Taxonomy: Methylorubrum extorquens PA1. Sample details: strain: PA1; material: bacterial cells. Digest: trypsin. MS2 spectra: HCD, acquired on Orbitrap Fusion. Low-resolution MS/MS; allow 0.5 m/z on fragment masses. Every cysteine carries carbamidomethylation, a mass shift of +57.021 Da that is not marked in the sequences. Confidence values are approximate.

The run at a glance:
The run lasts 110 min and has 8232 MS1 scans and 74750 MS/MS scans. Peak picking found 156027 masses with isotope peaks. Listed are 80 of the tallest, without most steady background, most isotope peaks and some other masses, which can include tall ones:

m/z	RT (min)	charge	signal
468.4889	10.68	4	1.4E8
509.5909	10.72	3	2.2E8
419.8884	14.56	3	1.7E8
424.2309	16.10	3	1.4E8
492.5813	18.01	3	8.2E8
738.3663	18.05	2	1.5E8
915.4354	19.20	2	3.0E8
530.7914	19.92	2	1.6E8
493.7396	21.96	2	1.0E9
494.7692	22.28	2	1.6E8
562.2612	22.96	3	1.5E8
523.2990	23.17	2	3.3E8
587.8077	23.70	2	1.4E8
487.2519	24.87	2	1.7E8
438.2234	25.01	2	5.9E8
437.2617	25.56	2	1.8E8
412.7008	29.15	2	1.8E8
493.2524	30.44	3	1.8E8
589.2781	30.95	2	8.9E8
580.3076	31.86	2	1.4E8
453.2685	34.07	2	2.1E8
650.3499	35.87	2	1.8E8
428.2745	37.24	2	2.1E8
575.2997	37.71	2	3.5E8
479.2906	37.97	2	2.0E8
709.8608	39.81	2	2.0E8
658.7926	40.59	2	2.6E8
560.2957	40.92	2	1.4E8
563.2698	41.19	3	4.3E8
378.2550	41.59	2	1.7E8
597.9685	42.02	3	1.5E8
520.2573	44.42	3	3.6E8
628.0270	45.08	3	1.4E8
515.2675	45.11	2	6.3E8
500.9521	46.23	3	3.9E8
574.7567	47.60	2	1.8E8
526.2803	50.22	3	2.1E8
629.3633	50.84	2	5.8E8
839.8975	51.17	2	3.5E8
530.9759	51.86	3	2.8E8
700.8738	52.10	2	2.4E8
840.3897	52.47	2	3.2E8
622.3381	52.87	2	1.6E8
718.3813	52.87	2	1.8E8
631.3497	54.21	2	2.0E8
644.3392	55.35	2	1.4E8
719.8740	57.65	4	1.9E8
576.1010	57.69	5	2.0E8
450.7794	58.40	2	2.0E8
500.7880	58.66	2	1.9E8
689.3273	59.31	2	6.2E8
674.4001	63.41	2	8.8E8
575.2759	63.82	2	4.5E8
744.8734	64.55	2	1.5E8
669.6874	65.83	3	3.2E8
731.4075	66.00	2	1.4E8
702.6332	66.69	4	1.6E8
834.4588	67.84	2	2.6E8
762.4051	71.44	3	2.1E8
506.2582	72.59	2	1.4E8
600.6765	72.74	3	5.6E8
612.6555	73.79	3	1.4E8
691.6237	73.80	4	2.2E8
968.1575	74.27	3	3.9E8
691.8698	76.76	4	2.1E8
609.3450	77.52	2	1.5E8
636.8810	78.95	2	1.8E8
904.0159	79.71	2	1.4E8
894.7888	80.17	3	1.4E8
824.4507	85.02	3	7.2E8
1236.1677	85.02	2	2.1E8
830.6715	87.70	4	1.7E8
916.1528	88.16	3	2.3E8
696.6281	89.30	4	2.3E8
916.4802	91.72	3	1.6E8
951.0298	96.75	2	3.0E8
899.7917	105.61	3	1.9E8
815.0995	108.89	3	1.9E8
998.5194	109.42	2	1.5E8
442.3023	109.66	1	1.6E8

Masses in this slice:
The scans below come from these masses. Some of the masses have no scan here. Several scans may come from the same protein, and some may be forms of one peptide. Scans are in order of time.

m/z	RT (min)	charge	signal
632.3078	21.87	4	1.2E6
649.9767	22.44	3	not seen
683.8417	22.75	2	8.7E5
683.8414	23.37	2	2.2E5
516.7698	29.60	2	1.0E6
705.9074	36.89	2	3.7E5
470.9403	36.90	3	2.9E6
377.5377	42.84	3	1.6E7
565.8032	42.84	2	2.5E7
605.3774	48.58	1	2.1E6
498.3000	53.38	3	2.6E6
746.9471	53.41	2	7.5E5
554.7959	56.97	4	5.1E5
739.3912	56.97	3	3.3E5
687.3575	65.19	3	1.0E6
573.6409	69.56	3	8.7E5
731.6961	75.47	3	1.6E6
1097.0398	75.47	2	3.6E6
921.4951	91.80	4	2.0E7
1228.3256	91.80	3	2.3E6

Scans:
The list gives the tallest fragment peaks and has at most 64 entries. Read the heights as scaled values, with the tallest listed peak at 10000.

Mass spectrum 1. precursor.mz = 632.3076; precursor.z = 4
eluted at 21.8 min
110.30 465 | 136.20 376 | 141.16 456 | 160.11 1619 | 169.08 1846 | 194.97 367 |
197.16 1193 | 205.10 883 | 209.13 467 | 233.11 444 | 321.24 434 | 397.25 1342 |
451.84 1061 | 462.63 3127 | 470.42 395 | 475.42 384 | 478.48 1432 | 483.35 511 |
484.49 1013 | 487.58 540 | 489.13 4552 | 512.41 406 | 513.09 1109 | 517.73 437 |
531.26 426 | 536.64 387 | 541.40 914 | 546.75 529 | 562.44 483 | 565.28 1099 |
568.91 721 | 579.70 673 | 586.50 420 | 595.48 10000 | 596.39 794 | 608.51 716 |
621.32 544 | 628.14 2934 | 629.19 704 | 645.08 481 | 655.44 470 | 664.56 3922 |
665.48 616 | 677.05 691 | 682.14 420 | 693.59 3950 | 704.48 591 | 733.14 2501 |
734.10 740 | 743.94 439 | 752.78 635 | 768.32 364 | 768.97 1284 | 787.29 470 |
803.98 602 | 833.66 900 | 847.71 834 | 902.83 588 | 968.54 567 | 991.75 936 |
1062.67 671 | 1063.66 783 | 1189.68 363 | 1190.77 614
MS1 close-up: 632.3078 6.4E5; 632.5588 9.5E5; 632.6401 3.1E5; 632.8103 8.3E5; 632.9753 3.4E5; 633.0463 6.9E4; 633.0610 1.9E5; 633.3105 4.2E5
ID: RIVTAYESAAHGEGESDRNPNPR
How sure: 0.99
Source protein: PhoH-like protein (ybeZ, A0A2N9AP38, Methylorubrum extorquens)
Peaks accounted for: 110.30 = Imm-H, 136.20 = Imm-Y, 462.63 = b(13)³⁺, 470.42 = b(4), 478.48 = y(8)²⁺, 483.35 = y(4), 489.13 = y(13)³⁺, 541.40 = b(5), 628.14 = parent-H2O⁴⁺, 664.56 = y(12)²⁺, 693.59 = b(13)²⁺, 704.48 = b(6), 733.14 = y(13)²⁺, 803.98 = y(15)²⁺, 833.66 = b(7), 847.71 = y(16)²⁺, 991.75 = b(9), 1062.67 = b(10)

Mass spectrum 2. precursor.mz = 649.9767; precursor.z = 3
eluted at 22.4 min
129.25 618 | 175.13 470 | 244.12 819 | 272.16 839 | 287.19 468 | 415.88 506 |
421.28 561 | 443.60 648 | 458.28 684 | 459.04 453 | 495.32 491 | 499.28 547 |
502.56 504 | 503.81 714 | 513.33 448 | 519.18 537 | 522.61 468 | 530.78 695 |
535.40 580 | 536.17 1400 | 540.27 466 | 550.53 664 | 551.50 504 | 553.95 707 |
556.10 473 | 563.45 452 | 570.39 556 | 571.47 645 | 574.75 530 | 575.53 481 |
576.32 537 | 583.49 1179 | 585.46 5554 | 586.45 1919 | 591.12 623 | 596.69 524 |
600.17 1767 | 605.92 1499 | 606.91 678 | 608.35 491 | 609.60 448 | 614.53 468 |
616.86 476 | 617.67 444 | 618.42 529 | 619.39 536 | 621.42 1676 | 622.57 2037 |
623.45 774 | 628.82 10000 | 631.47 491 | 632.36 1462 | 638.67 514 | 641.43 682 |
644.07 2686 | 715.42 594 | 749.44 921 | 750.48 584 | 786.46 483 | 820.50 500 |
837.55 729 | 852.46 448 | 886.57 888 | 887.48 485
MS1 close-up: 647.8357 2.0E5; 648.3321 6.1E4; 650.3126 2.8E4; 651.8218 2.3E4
ID: SRDVQEAM(+15.99)QHQAEFVR at M+1
How sure: 0.90
Source protein: Granule-associated protein (gap, A0A1S1P557, Methylorubrum extorquens)
Peaks accounted for: 175.13 = y(1), 244.12 = b(2), 421.28 = y(3), 458.28 = b(4), 600.17 = b(10)²⁺, 616.86 = y(10)²⁺, 621.42 = y(5), 644.07 = parent-H2O³⁺, 715.42 = b(6), 749.44 = y(6), 750.48 = y(6) 13C, 786.46 = b(7), 837.55 = b(14)²⁺, 852.46 = y(14)²⁺, 886.57 = y(7), 887.48 = y(7) 13C

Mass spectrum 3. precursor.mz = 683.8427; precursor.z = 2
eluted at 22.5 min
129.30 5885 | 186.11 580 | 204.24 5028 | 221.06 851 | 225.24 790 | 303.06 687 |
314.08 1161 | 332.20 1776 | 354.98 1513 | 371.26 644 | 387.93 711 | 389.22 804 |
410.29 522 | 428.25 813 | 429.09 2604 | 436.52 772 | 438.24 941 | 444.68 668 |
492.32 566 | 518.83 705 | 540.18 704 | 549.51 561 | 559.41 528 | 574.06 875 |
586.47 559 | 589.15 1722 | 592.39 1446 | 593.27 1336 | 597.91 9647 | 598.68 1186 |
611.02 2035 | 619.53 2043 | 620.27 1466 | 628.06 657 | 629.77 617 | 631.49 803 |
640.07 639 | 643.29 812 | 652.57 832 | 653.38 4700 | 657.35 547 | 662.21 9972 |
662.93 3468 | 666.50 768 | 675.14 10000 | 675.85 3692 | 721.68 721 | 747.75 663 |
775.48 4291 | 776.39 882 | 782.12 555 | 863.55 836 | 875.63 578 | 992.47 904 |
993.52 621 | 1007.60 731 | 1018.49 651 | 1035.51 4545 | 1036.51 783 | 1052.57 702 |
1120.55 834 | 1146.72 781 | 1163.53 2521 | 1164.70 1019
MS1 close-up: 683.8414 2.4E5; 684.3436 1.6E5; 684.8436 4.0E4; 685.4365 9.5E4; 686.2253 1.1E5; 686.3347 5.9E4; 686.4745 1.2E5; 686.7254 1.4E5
ID: (+43.01)-EYRGPEPYKGK
How sure: 0.50
Other candidates: something unlisted 0.50
Source protein: Large ribosomal subunit protein uL6 (rplF, A9W4S5, Methylorubrum extorquens), if the peptide is right
Peaks accounted for: 129.30 = y(1)-H2O, 186.11 = y(2)-H2O, 204.24 = y(2), 332.20 = y(3), 438.24 = y(8)²⁺, 492.32 = b(3), 549.51 = b(4), 592.39 = y(5), 597.91 = y(10)²⁺, 611.02 = b(10)²⁺, 675.14 = parent-H2O²⁺, 775.48 = b(6), 776.39 = b(6) 13C, 875.63 = y(8), 1007.60 = a(8), 1018.49 = b(8)-NH3, 1035.51 = b(8), 1036.51 = b(8) 13C, 1146.72 = b(9)-NH3, 1163.53 = b(9), 1164.70 = b(9) 13C

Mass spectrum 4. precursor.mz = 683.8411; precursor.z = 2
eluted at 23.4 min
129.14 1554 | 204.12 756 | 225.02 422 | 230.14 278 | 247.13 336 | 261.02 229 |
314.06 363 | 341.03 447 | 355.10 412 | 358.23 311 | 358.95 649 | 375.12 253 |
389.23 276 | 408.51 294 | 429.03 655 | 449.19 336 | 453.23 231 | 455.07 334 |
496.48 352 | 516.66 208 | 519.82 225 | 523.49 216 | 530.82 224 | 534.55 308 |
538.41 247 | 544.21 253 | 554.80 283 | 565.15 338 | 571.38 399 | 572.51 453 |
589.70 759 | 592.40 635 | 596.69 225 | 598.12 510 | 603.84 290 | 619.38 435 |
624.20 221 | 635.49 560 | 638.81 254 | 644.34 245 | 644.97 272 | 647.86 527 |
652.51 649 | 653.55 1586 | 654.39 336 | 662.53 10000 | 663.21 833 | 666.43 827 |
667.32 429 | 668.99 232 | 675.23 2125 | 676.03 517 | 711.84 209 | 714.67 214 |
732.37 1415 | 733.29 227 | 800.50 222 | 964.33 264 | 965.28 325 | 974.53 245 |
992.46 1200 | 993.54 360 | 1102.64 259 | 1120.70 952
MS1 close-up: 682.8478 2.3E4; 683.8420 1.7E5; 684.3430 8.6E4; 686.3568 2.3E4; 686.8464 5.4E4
ID: unknown

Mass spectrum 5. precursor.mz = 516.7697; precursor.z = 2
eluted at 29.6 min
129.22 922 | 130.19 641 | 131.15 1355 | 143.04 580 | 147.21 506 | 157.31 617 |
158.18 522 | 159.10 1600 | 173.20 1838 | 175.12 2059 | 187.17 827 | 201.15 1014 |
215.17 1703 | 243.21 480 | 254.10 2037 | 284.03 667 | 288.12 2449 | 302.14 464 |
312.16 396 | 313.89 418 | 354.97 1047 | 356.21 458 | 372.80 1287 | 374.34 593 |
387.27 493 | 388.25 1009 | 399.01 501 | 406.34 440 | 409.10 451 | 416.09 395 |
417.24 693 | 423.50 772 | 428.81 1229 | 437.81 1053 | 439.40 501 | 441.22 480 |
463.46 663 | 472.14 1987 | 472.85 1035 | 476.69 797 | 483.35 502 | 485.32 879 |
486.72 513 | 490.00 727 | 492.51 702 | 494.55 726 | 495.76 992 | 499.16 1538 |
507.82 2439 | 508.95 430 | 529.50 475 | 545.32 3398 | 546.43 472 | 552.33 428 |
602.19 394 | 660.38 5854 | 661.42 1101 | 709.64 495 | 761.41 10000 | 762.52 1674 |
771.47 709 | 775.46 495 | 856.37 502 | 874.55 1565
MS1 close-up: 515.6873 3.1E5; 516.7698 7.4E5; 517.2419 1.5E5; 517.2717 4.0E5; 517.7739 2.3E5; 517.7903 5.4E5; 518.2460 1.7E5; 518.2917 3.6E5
ID: ASLTDQEIR
How sure: 0.99
Source protein: Oxidoreductase, 2Fe-2S subunit (TK0001_1881, A0A2N9AMH8, Methylorubrum extorquens)
Peaks accounted for: 131.15 = a(2), 159.10 = b(2), 175.12 = y(1), 254.10 = b(3)-H2O, 288.12 = y(2), 417.24 = y(3), 428.81 = y(7)-H2O²⁺, 437.81 = y(7)²⁺, 507.82 = parent-H2O²⁺, 545.32 = y(4), 546.43 = y(4) 13C, 660.38 = y(5), 661.42 = y(5) 13C, 761.41 = y(6), 762.52 = y(6) 13C, 856.37 = y(7)-H2O, 874.55 = y(7)

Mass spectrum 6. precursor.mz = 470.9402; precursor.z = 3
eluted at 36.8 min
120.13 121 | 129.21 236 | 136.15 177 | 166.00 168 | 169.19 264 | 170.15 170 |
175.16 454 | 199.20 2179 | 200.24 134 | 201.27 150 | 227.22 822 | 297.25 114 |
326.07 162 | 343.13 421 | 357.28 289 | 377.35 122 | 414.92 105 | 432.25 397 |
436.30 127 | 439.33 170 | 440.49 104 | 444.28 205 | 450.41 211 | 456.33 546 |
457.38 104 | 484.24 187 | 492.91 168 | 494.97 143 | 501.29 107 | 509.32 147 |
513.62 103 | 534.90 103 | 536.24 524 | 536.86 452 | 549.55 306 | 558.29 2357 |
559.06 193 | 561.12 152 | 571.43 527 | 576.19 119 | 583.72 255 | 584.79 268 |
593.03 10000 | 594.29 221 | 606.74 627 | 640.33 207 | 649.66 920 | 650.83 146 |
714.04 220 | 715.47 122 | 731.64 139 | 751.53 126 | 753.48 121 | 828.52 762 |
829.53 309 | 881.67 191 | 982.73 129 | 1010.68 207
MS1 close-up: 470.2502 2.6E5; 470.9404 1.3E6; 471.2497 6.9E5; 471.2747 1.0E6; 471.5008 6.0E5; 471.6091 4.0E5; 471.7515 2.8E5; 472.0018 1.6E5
ID: LILSRPAVEAGER
How sure: 0.99
Source protein: PhoH-like protein (ybeZ, A0A2N9AP38, Methylorubrum extorquens)
Peaks accounted for: 175.16 = y(1), 199.20 = a(2), 227.22 = b(2), 343.13 = y(3)-H2O, 432.25 = y(4), 536.24 = y(10)²⁺, 593.03 = y(11)²⁺, 649.66 = y(12)²⁺, 751.53 = b(7), 828.52 = y(8), 829.53 = y(8) 13C

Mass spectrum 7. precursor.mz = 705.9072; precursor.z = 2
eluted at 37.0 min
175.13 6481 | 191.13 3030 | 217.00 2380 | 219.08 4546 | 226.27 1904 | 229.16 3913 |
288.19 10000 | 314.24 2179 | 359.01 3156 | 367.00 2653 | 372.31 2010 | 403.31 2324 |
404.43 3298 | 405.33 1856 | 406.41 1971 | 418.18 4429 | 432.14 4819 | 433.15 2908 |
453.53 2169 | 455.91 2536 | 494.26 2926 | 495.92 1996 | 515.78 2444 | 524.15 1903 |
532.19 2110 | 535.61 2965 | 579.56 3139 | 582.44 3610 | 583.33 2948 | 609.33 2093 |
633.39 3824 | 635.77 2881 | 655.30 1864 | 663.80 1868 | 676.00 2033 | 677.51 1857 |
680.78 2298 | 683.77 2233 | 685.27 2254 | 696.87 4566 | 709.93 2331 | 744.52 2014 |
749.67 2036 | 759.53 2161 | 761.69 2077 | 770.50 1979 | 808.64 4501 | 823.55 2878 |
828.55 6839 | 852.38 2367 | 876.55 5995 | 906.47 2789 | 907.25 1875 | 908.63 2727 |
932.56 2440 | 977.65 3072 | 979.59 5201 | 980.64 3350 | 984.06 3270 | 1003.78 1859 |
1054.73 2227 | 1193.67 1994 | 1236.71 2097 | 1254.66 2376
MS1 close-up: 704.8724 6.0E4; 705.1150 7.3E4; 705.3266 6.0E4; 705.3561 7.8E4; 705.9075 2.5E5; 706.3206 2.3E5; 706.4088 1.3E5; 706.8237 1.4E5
Same neutral mass as scan 6, at another charge and at about the same time. The peaks in common include that scan's y(1), y(4) and y(8).
ID: LILSRPAVEAGER
How sure: 0.90
Source protein: PhoH-like protein (ybeZ, A0A2N9AP38, Methylorubrum extorquens)
Peaks accounted for: 175.13 = y(1), 432.14 = y(4), 583.33 = b(5), 696.87 = parent-H2O²⁺, 828.55 = y(8), 979.59 = b(9), 980.64 = b(9) 13C, 1236.71 = b(12)

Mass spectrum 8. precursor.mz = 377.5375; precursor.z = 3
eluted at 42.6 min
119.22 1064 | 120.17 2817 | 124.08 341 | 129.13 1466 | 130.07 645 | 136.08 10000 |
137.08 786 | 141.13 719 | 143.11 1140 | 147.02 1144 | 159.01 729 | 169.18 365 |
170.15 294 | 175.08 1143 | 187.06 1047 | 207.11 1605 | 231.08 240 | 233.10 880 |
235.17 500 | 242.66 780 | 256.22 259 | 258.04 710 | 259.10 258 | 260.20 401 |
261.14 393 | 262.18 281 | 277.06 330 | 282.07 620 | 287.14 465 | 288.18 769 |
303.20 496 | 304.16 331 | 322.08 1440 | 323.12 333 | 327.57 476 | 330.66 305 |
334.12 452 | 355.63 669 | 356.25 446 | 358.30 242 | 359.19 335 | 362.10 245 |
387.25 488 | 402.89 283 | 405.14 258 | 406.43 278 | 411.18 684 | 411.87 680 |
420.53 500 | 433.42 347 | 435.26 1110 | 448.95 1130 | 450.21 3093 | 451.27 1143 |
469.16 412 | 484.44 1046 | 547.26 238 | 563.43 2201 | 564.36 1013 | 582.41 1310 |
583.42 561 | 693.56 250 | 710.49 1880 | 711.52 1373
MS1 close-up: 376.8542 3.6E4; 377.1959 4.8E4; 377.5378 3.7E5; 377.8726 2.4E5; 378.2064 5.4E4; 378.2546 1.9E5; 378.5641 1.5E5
ID: YAGEFIFRK
How sure: 0.99
Source protein: Large ribosomal subunit protein uL6 (rplF, A9W4S5, Methylorubrum extorquens)
Peaks accounted for: 120.17 = Imm-F, 129.13 = y(1)-H2O, 136.08 = Imm-Y, 147.02 = y(1), 207.11 = a(2), 235.17 = b(2), 303.20 = y(2), 448.95 = y(7)²⁺, 450.21 = y(3), 451.27 = y(3) 13C, 484.44 = y(8)²⁺, 563.43 = y(4), 564.36 = y(4) 13C, 710.49 = y(5)

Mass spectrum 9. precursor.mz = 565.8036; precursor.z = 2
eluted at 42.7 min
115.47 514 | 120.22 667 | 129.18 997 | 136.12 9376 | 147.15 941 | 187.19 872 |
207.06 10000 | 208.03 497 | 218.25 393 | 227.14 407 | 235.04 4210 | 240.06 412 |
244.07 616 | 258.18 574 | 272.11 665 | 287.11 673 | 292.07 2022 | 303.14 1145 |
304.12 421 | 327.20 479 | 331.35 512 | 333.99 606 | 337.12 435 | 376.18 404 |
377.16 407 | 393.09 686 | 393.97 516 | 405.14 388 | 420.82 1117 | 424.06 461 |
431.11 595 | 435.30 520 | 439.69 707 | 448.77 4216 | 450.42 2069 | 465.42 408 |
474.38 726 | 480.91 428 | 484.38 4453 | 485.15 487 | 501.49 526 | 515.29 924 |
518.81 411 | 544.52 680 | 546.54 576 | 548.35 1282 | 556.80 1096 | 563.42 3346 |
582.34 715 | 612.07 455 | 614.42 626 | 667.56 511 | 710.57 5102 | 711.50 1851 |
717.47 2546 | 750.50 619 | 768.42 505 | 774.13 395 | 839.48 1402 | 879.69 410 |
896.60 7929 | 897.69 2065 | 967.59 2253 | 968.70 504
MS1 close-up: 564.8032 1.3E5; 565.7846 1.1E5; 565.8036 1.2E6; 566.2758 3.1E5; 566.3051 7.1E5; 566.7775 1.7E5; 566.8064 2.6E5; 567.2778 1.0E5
The same neutral mass as scan 8, in a different charge state and at about the same time. Shared peaks include that scan's b(2), y(1), y(2), y(3), y(4), y(5), y(7)²⁺ and y(8)²⁺.
ID: YAGEFIFRK
How sure: 0.99
Source protein: Large ribosomal subunit protein uL6 (rplF, A9W4S5, Methylorubrum extorquens)
Peaks accounted for: 120.22 = Imm-F, 129.18 = y(1)-H2O, 147.15 = y(1), 207.06 = a(2), 235.04 = b(2), 292.07 = b(3), 303.14 = y(2), 448.77 = y(7)²⁺, 450.42 = y(3), 484.38 = y(8)²⁺, 556.80 = parent-H2O²⁺, 563.42 = y(4), 710.57 = y(5), 711.50 = y(5) 13C, 839.48 = y(6), 896.60 = y(7), 897.69 = y(7) 13C, 967.59 = y(8), 968.70 = y(8) 13C

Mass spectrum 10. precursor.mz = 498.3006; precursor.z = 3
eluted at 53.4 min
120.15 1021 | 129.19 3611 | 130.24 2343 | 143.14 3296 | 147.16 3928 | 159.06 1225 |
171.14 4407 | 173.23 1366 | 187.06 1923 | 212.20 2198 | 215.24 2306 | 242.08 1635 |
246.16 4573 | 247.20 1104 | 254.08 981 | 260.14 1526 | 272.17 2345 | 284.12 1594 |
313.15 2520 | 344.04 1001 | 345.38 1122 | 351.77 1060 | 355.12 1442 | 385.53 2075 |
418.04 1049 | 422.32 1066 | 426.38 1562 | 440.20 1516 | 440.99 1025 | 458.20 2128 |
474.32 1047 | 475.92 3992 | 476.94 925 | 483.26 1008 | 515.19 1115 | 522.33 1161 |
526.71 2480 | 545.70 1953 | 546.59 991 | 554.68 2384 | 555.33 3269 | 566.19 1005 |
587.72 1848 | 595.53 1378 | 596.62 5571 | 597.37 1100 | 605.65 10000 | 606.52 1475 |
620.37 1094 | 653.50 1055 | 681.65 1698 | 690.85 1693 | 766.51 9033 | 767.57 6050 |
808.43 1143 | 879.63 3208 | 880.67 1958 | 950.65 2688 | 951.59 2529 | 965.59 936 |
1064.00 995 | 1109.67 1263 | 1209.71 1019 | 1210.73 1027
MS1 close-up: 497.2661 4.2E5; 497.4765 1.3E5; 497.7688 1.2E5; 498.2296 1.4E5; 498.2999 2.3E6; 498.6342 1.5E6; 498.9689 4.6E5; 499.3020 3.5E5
ID: LGITGTALGNHLVVK
How sure: 0.99
Source protein: PhoH-like protein (ybeZ, A0A2N9AP38, Methylorubrum extorquens)
Peaks accounted for: 129.19 = y(1)-H2O, 143.14 = a(2), 147.16 = y(1), 171.14 = b(2), 173.23 = y(3)²⁺, 246.16 = y(2), 284.12 = b(3), 345.38 = y(3), 475.92 = y(9)²⁺, 526.71 = y(10)²⁺, 555.33 = y(11)²⁺, 595.53 = y(5), 605.65 = y(12)²⁺, 766.51 = y(7), 879.63 = y(8), 880.67 = y(8) 13C, 950.65 = y(9), 1209.71 = y(12)

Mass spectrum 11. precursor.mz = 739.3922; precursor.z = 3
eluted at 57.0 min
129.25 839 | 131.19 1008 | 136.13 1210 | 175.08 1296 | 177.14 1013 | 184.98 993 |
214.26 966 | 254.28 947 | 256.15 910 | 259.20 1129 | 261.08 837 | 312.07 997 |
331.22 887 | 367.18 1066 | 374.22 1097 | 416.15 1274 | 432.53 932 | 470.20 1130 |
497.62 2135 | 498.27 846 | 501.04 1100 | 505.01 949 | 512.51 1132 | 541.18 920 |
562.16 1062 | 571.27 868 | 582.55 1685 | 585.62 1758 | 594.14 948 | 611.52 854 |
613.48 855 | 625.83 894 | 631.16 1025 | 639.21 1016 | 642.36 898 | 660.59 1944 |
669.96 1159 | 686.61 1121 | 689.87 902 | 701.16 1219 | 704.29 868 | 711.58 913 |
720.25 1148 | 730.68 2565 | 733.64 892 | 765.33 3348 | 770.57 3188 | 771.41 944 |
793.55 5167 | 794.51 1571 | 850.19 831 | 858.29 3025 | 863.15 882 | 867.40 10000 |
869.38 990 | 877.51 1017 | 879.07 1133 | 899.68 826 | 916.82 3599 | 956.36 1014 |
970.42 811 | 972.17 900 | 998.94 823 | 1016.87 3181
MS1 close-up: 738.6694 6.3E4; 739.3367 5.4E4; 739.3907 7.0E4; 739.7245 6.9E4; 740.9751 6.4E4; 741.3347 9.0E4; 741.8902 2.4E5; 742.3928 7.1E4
ID: LASLVFGQYDQNVAHIERR
How sure: 0.98
Source protein: PhoH-like protein (ybeZ, A0A2N9AP38, Methylorubrum extorquens)
Peaks accounted for: 136.13 = Imm-Y, 175.08 = y(1), 184.98 = b(2), 331.22 = y(2), 367.18 = b(4)-H2O, 562.16 = y(9)²⁺, 701.16 = y(11)²⁺, 733.64 = parent-H2O³⁺, 765.33 = y(12)²⁺, 793.55 = y(13)²⁺, 867.40 = y(14)²⁺, 879.07 = b(16)²⁺, 916.82 = y(15)²⁺, 1016.87 = y(17)²⁺

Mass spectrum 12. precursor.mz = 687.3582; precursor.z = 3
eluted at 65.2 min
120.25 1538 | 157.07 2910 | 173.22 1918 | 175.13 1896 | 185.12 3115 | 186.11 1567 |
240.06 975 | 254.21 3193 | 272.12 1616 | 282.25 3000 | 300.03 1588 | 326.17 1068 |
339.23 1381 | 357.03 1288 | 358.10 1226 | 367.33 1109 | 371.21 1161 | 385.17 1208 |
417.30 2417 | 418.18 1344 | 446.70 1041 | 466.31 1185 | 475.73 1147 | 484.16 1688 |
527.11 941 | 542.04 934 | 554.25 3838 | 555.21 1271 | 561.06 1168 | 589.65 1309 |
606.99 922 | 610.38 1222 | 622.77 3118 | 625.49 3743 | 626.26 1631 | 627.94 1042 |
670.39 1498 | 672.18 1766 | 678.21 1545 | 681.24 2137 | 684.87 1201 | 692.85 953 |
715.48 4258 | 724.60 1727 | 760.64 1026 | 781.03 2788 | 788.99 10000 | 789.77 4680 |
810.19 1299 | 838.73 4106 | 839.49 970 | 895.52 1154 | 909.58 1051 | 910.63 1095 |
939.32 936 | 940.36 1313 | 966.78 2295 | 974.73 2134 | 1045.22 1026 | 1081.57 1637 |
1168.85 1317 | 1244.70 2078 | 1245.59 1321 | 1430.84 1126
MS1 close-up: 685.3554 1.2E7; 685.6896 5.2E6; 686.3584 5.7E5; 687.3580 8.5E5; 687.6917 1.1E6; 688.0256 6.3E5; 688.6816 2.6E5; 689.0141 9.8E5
Relative to scan 11, the neutral mass is about 156.10 Da lighter. Recurring here: that scan's b(2) and y(1). Moved by the same mass, divided by the ion's charge: scan 11's y(11)²⁺ to 622.77 (y(10)²⁺ here), y(13)²⁺ to 715.48 (y(12)²⁺ here), y(14)²⁺ to 788.99 (y(13)²⁺ here).
ID: LASLVFGQYDQNVAHIER
How sure: 0.99
Source protein: PhoH-like protein (ybeZ, A0A2N9AP38, Methylorubrum extorquens)
Peaks accounted for: 120.25 = Imm-F, 157.07 = y(1)-H2O or a(2), 175.13 = y(1), 185.12 = b(2), 254.21 = b(3)-H2O, 272.12 = b(3), 367.33 = b(4)-H2O, 385.17 = b(4), 417.30 = y(3), 466.31 = b(5)-H2O, 484.16 = b(5) or y(8)²⁺, 554.25 = y(4), 555.21 = y(4) 13C, 622.77 = y(10)²⁺, 625.49 = y(5), 670.39 = b(7)-H2O, 715.48 = y(12)²⁺, 724.60 = y(6), 788.99 = y(13)²⁺, 838.73 = y(14)²⁺ or y(7), 966.78 = y(8), 1081.57 = y(9), 1244.70 = y(10), 1245.59 = y(10) 13C

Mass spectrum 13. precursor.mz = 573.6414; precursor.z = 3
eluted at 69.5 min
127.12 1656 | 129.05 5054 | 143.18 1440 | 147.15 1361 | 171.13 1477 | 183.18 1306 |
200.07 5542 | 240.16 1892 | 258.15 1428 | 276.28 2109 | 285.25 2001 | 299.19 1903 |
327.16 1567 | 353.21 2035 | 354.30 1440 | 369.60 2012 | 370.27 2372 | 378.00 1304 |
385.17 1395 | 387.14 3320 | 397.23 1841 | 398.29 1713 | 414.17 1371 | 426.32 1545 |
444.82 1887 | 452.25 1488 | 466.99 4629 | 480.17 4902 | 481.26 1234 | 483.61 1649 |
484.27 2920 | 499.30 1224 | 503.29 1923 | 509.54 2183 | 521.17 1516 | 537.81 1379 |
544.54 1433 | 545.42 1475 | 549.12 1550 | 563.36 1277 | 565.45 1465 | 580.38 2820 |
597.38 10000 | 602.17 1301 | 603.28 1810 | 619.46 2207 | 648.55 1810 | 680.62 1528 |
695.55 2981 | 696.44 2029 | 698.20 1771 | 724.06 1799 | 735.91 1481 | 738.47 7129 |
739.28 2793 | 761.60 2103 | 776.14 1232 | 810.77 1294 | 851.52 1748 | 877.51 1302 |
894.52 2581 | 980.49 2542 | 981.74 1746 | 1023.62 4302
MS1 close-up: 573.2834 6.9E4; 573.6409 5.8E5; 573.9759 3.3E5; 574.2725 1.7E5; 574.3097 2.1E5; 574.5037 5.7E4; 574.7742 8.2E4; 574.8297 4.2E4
ID: AQVANLVEGVSK(+43.01)GFEK
How sure: 0.90
Source protein: Large ribosomal subunit protein uL6 (rplF, A9W4S5, Methylorubrum extorquens)
Peaks accounted for: 129.05 = y(1)-H2O, 147.15 = y(1), 200.07 = b(2), 258.15 = y(2)-H2O, 276.28 = y(2), 299.19 = b(3), 353.21 = b(4)-NH3, 370.27 = b(4), 480.17 = y(4), 481.26 = y(4) 13C, 484.27 = b(5), 580.38 = b(6)-NH3, 597.38 = b(6), 738.47 = y(6), 739.28 = y(6) 13C, 877.51 = y(8)-NH3, 894.52 = y(8), 1023.62 = y(9)

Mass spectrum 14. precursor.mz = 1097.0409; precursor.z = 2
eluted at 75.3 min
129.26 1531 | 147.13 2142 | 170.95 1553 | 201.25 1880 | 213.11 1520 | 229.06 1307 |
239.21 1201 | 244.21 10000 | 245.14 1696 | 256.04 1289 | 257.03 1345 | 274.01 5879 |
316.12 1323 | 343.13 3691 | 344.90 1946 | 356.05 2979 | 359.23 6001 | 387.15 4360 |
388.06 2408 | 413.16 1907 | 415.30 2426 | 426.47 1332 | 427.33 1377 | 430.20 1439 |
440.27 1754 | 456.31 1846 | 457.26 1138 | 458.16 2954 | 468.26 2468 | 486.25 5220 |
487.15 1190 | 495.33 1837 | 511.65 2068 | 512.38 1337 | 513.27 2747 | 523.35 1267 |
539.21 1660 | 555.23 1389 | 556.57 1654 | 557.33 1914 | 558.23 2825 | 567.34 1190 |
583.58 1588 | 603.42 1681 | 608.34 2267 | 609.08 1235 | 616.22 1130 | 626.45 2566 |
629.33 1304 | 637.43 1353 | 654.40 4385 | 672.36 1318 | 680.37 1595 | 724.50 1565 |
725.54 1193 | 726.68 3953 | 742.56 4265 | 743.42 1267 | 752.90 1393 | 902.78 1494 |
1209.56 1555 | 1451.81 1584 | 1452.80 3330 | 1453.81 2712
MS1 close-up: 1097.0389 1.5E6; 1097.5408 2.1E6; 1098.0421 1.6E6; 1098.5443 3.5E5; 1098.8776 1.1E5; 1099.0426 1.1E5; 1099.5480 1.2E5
ID: ASDIVANAPETEDNYFLVPK
How sure: 0.99
Source protein: Aspartyl/glutamyl-tRNA(Asn/Gln) amidotransferase subunit C (gatC, A9W747, Methylorubrum extorquens)
Peaks accounted for: 147.13 = y(1), 244.21 = y(2), 256.04 = b(3)-H2O, 274.01 = b(3), 343.13 = y(3), 359.23 = a(4), 387.15 = b(4), 456.31 = y(4), 468.26 = b(5)-H2O, 486.25 = b(5), 487.15 = b(5) 13C, 539.21 = b(6)-H2O, 557.33 = b(6), 603.42 = y(5), 654.40 = b(7)-NH3, 726.68 = y(12)²⁺, 742.56 = b(8), 743.42 = b(8) 13C, 1451.81 = y(12)

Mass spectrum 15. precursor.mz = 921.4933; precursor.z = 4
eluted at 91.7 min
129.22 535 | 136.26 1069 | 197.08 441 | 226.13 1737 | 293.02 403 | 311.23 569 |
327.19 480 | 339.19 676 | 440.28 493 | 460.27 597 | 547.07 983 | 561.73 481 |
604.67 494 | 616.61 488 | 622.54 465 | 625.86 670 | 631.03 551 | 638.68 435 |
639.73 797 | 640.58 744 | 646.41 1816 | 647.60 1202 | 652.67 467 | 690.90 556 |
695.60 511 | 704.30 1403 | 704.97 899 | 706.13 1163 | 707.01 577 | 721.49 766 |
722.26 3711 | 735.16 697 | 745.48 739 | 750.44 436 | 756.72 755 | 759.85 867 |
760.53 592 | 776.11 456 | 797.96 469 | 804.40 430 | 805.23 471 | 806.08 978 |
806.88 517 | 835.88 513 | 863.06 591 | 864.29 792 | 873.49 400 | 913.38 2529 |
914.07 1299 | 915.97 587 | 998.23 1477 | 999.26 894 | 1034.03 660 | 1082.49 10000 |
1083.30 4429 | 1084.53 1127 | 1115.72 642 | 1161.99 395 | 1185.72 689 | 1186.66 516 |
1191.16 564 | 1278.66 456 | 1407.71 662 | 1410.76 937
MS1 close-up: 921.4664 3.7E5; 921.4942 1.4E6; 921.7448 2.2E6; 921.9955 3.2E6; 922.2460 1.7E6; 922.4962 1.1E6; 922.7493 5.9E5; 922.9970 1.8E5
ID: LSLGYSHDIEYEIPAGITIVTPKPTEIVVSGIDR
How sure: 0.99
Source protein: Large ribosomal subunit protein uL6 (rplF, A9W4S5, Methylorubrum extorquens)
Peaks accounted for: 136.26 = Imm-Y, 460.27 = y(4), 547.07 = y(5), 646.41 = y(6), 704.30 = b(12)²⁺, 706.13 = y(13)²⁺, 745.48 = y(7), 759.85 = y(22)³⁺, 806.08 = y(15)²⁺, 913.38 = y(17)²⁺, 998.23 = y(19)²⁺, 1082.49 = y(21)²⁺, 1115.72 = b(10), 1278.66 = b(11), 1407.71 = b(12), 1410.76 = y(13)

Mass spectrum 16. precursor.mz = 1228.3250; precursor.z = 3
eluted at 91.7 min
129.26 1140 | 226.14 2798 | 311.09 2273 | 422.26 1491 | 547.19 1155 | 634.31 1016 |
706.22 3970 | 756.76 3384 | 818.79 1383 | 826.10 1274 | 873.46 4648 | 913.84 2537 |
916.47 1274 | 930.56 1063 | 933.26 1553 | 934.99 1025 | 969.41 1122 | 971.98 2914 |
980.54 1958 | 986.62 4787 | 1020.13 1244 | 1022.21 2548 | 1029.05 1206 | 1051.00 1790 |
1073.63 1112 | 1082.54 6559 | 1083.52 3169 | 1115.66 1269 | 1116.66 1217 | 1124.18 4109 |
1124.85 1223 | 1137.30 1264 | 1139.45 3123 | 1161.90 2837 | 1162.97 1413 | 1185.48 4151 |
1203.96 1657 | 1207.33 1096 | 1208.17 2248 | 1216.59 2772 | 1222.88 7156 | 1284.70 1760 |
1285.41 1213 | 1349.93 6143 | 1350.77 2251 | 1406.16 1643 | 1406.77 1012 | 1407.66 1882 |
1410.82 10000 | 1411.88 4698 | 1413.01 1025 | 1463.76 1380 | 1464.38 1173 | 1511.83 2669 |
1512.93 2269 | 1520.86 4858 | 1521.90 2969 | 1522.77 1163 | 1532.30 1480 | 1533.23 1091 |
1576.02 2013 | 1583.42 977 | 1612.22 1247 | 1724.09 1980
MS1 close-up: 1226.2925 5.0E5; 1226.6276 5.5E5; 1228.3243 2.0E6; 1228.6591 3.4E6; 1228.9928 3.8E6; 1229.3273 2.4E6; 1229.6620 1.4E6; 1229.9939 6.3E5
The same neutral mass as scan 15, at another charge and at about the same time. The peaks in common include that scan's b(10), b(12), y(5), y(13), y(13)²⁺ and y(21)²⁺.
ID: LSLGYSHDIEYEIPAGITIVTPKPTEIVVSGIDR
How sure: 0.90
Source protein: Large ribosomal subunit protein uL6 (rplF, A9W4S5, Methylorubrum extorquens)
Peaks accounted for: 547.19 = y(5), 706.22 = y(13)²⁺, 756.76 = y(14)²⁺, 873.46 = b(8), 980.54 = b(18)²⁺ or b(27)³⁺, 986.62 = b(9), 1082.54 = y(21)²⁺, 1115.66 = b(10), 1124.18 = y(31)³⁺, 1137.30 = b(21)²⁺, 1161.90 = y(32)³⁺, 1185.48 = y(11) or b(22)²⁺, 1284.70 = y(24)²⁺, 1406.16 = y(26)²⁺, 1407.66 = b(12), 1410.82 = y(13), 1411.88 = y(13) 13C, 1463.76 = y(27)²⁺, 1511.83 = y(14), 1512.93 = y(14) 13C, 1520.86 = b(13), 1521.90 = b(13) 13C, 1532.30 = y(28)²⁺, 1612.22 = b(30)²⁺, 1724.09 = y(16)

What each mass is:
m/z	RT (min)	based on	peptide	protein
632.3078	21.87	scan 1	RIVTAYESAAHGEGESDRNPNPR	ybeZ
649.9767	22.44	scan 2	SRDVQEAM(+15.99)QHQAEFVR at M+1	gap
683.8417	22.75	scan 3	(+43.01)-EYRGPEPYKGK (only a guess)	rplF, if the peptide is right
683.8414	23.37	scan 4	not assigned	-
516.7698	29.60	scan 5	ASLTDQEIR	Oxidoreductase, 2Fe-2S subunit (A0A2N9AMH8)
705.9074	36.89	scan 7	LILSRPAVEAGER	ybeZ
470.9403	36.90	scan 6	LILSRPAVEAGER	ybeZ
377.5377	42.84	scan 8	YAGEFIFRK	rplF
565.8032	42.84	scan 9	YAGEFIFRK	rplF
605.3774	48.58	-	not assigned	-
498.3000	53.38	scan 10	LGITGTALGNHLVVK	ybeZ
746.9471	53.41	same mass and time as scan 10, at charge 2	LGITGTALGNHLVVK	ybeZ
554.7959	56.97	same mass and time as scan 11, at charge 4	LASLVFGQYDQNVAHIERR	ybeZ
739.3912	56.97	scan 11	LASLVFGQYDQNVAHIERR	ybeZ
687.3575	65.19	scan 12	LASLVFGQYDQNVAHIER	ybeZ
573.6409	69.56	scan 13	AQVANLVEGVSK(+43.01)GFEK	rplF
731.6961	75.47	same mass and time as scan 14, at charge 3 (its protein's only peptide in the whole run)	ASDIVANAPETEDNYFLVPK	gatC (rests on one peptide)
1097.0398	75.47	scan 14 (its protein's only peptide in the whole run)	ASDIVANAPETEDNYFLVPK	gatC (rests on one peptide)
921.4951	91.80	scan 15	LSLGYSHDIEYEIPAGITIVTPKPTEIVVSGIDR	rplF
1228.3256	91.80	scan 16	LSLGYSHDIEYEIPAGITIVTPKPTEIVVSGIDR	rplF

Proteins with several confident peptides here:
- Scans 1, 6, 7, 10, 11 and 12: 5 peptides of PhoH-like protein (ybeZ, A0A2N9AP38, Methylorubrum extorquens). These scans cover residues 40-73, 194-206 and 341-363 of its 368 residues.
- Scans 8, 9, 13, 15 and 16: 3 peptides of Large ribosomal subunit protein uL6 (rplF, A9W4S5, Methylorubrum extorquens). These scans cover residues 70-85, 105-138 and 164-172 of its 177 residues. Scan 3 may belong here too.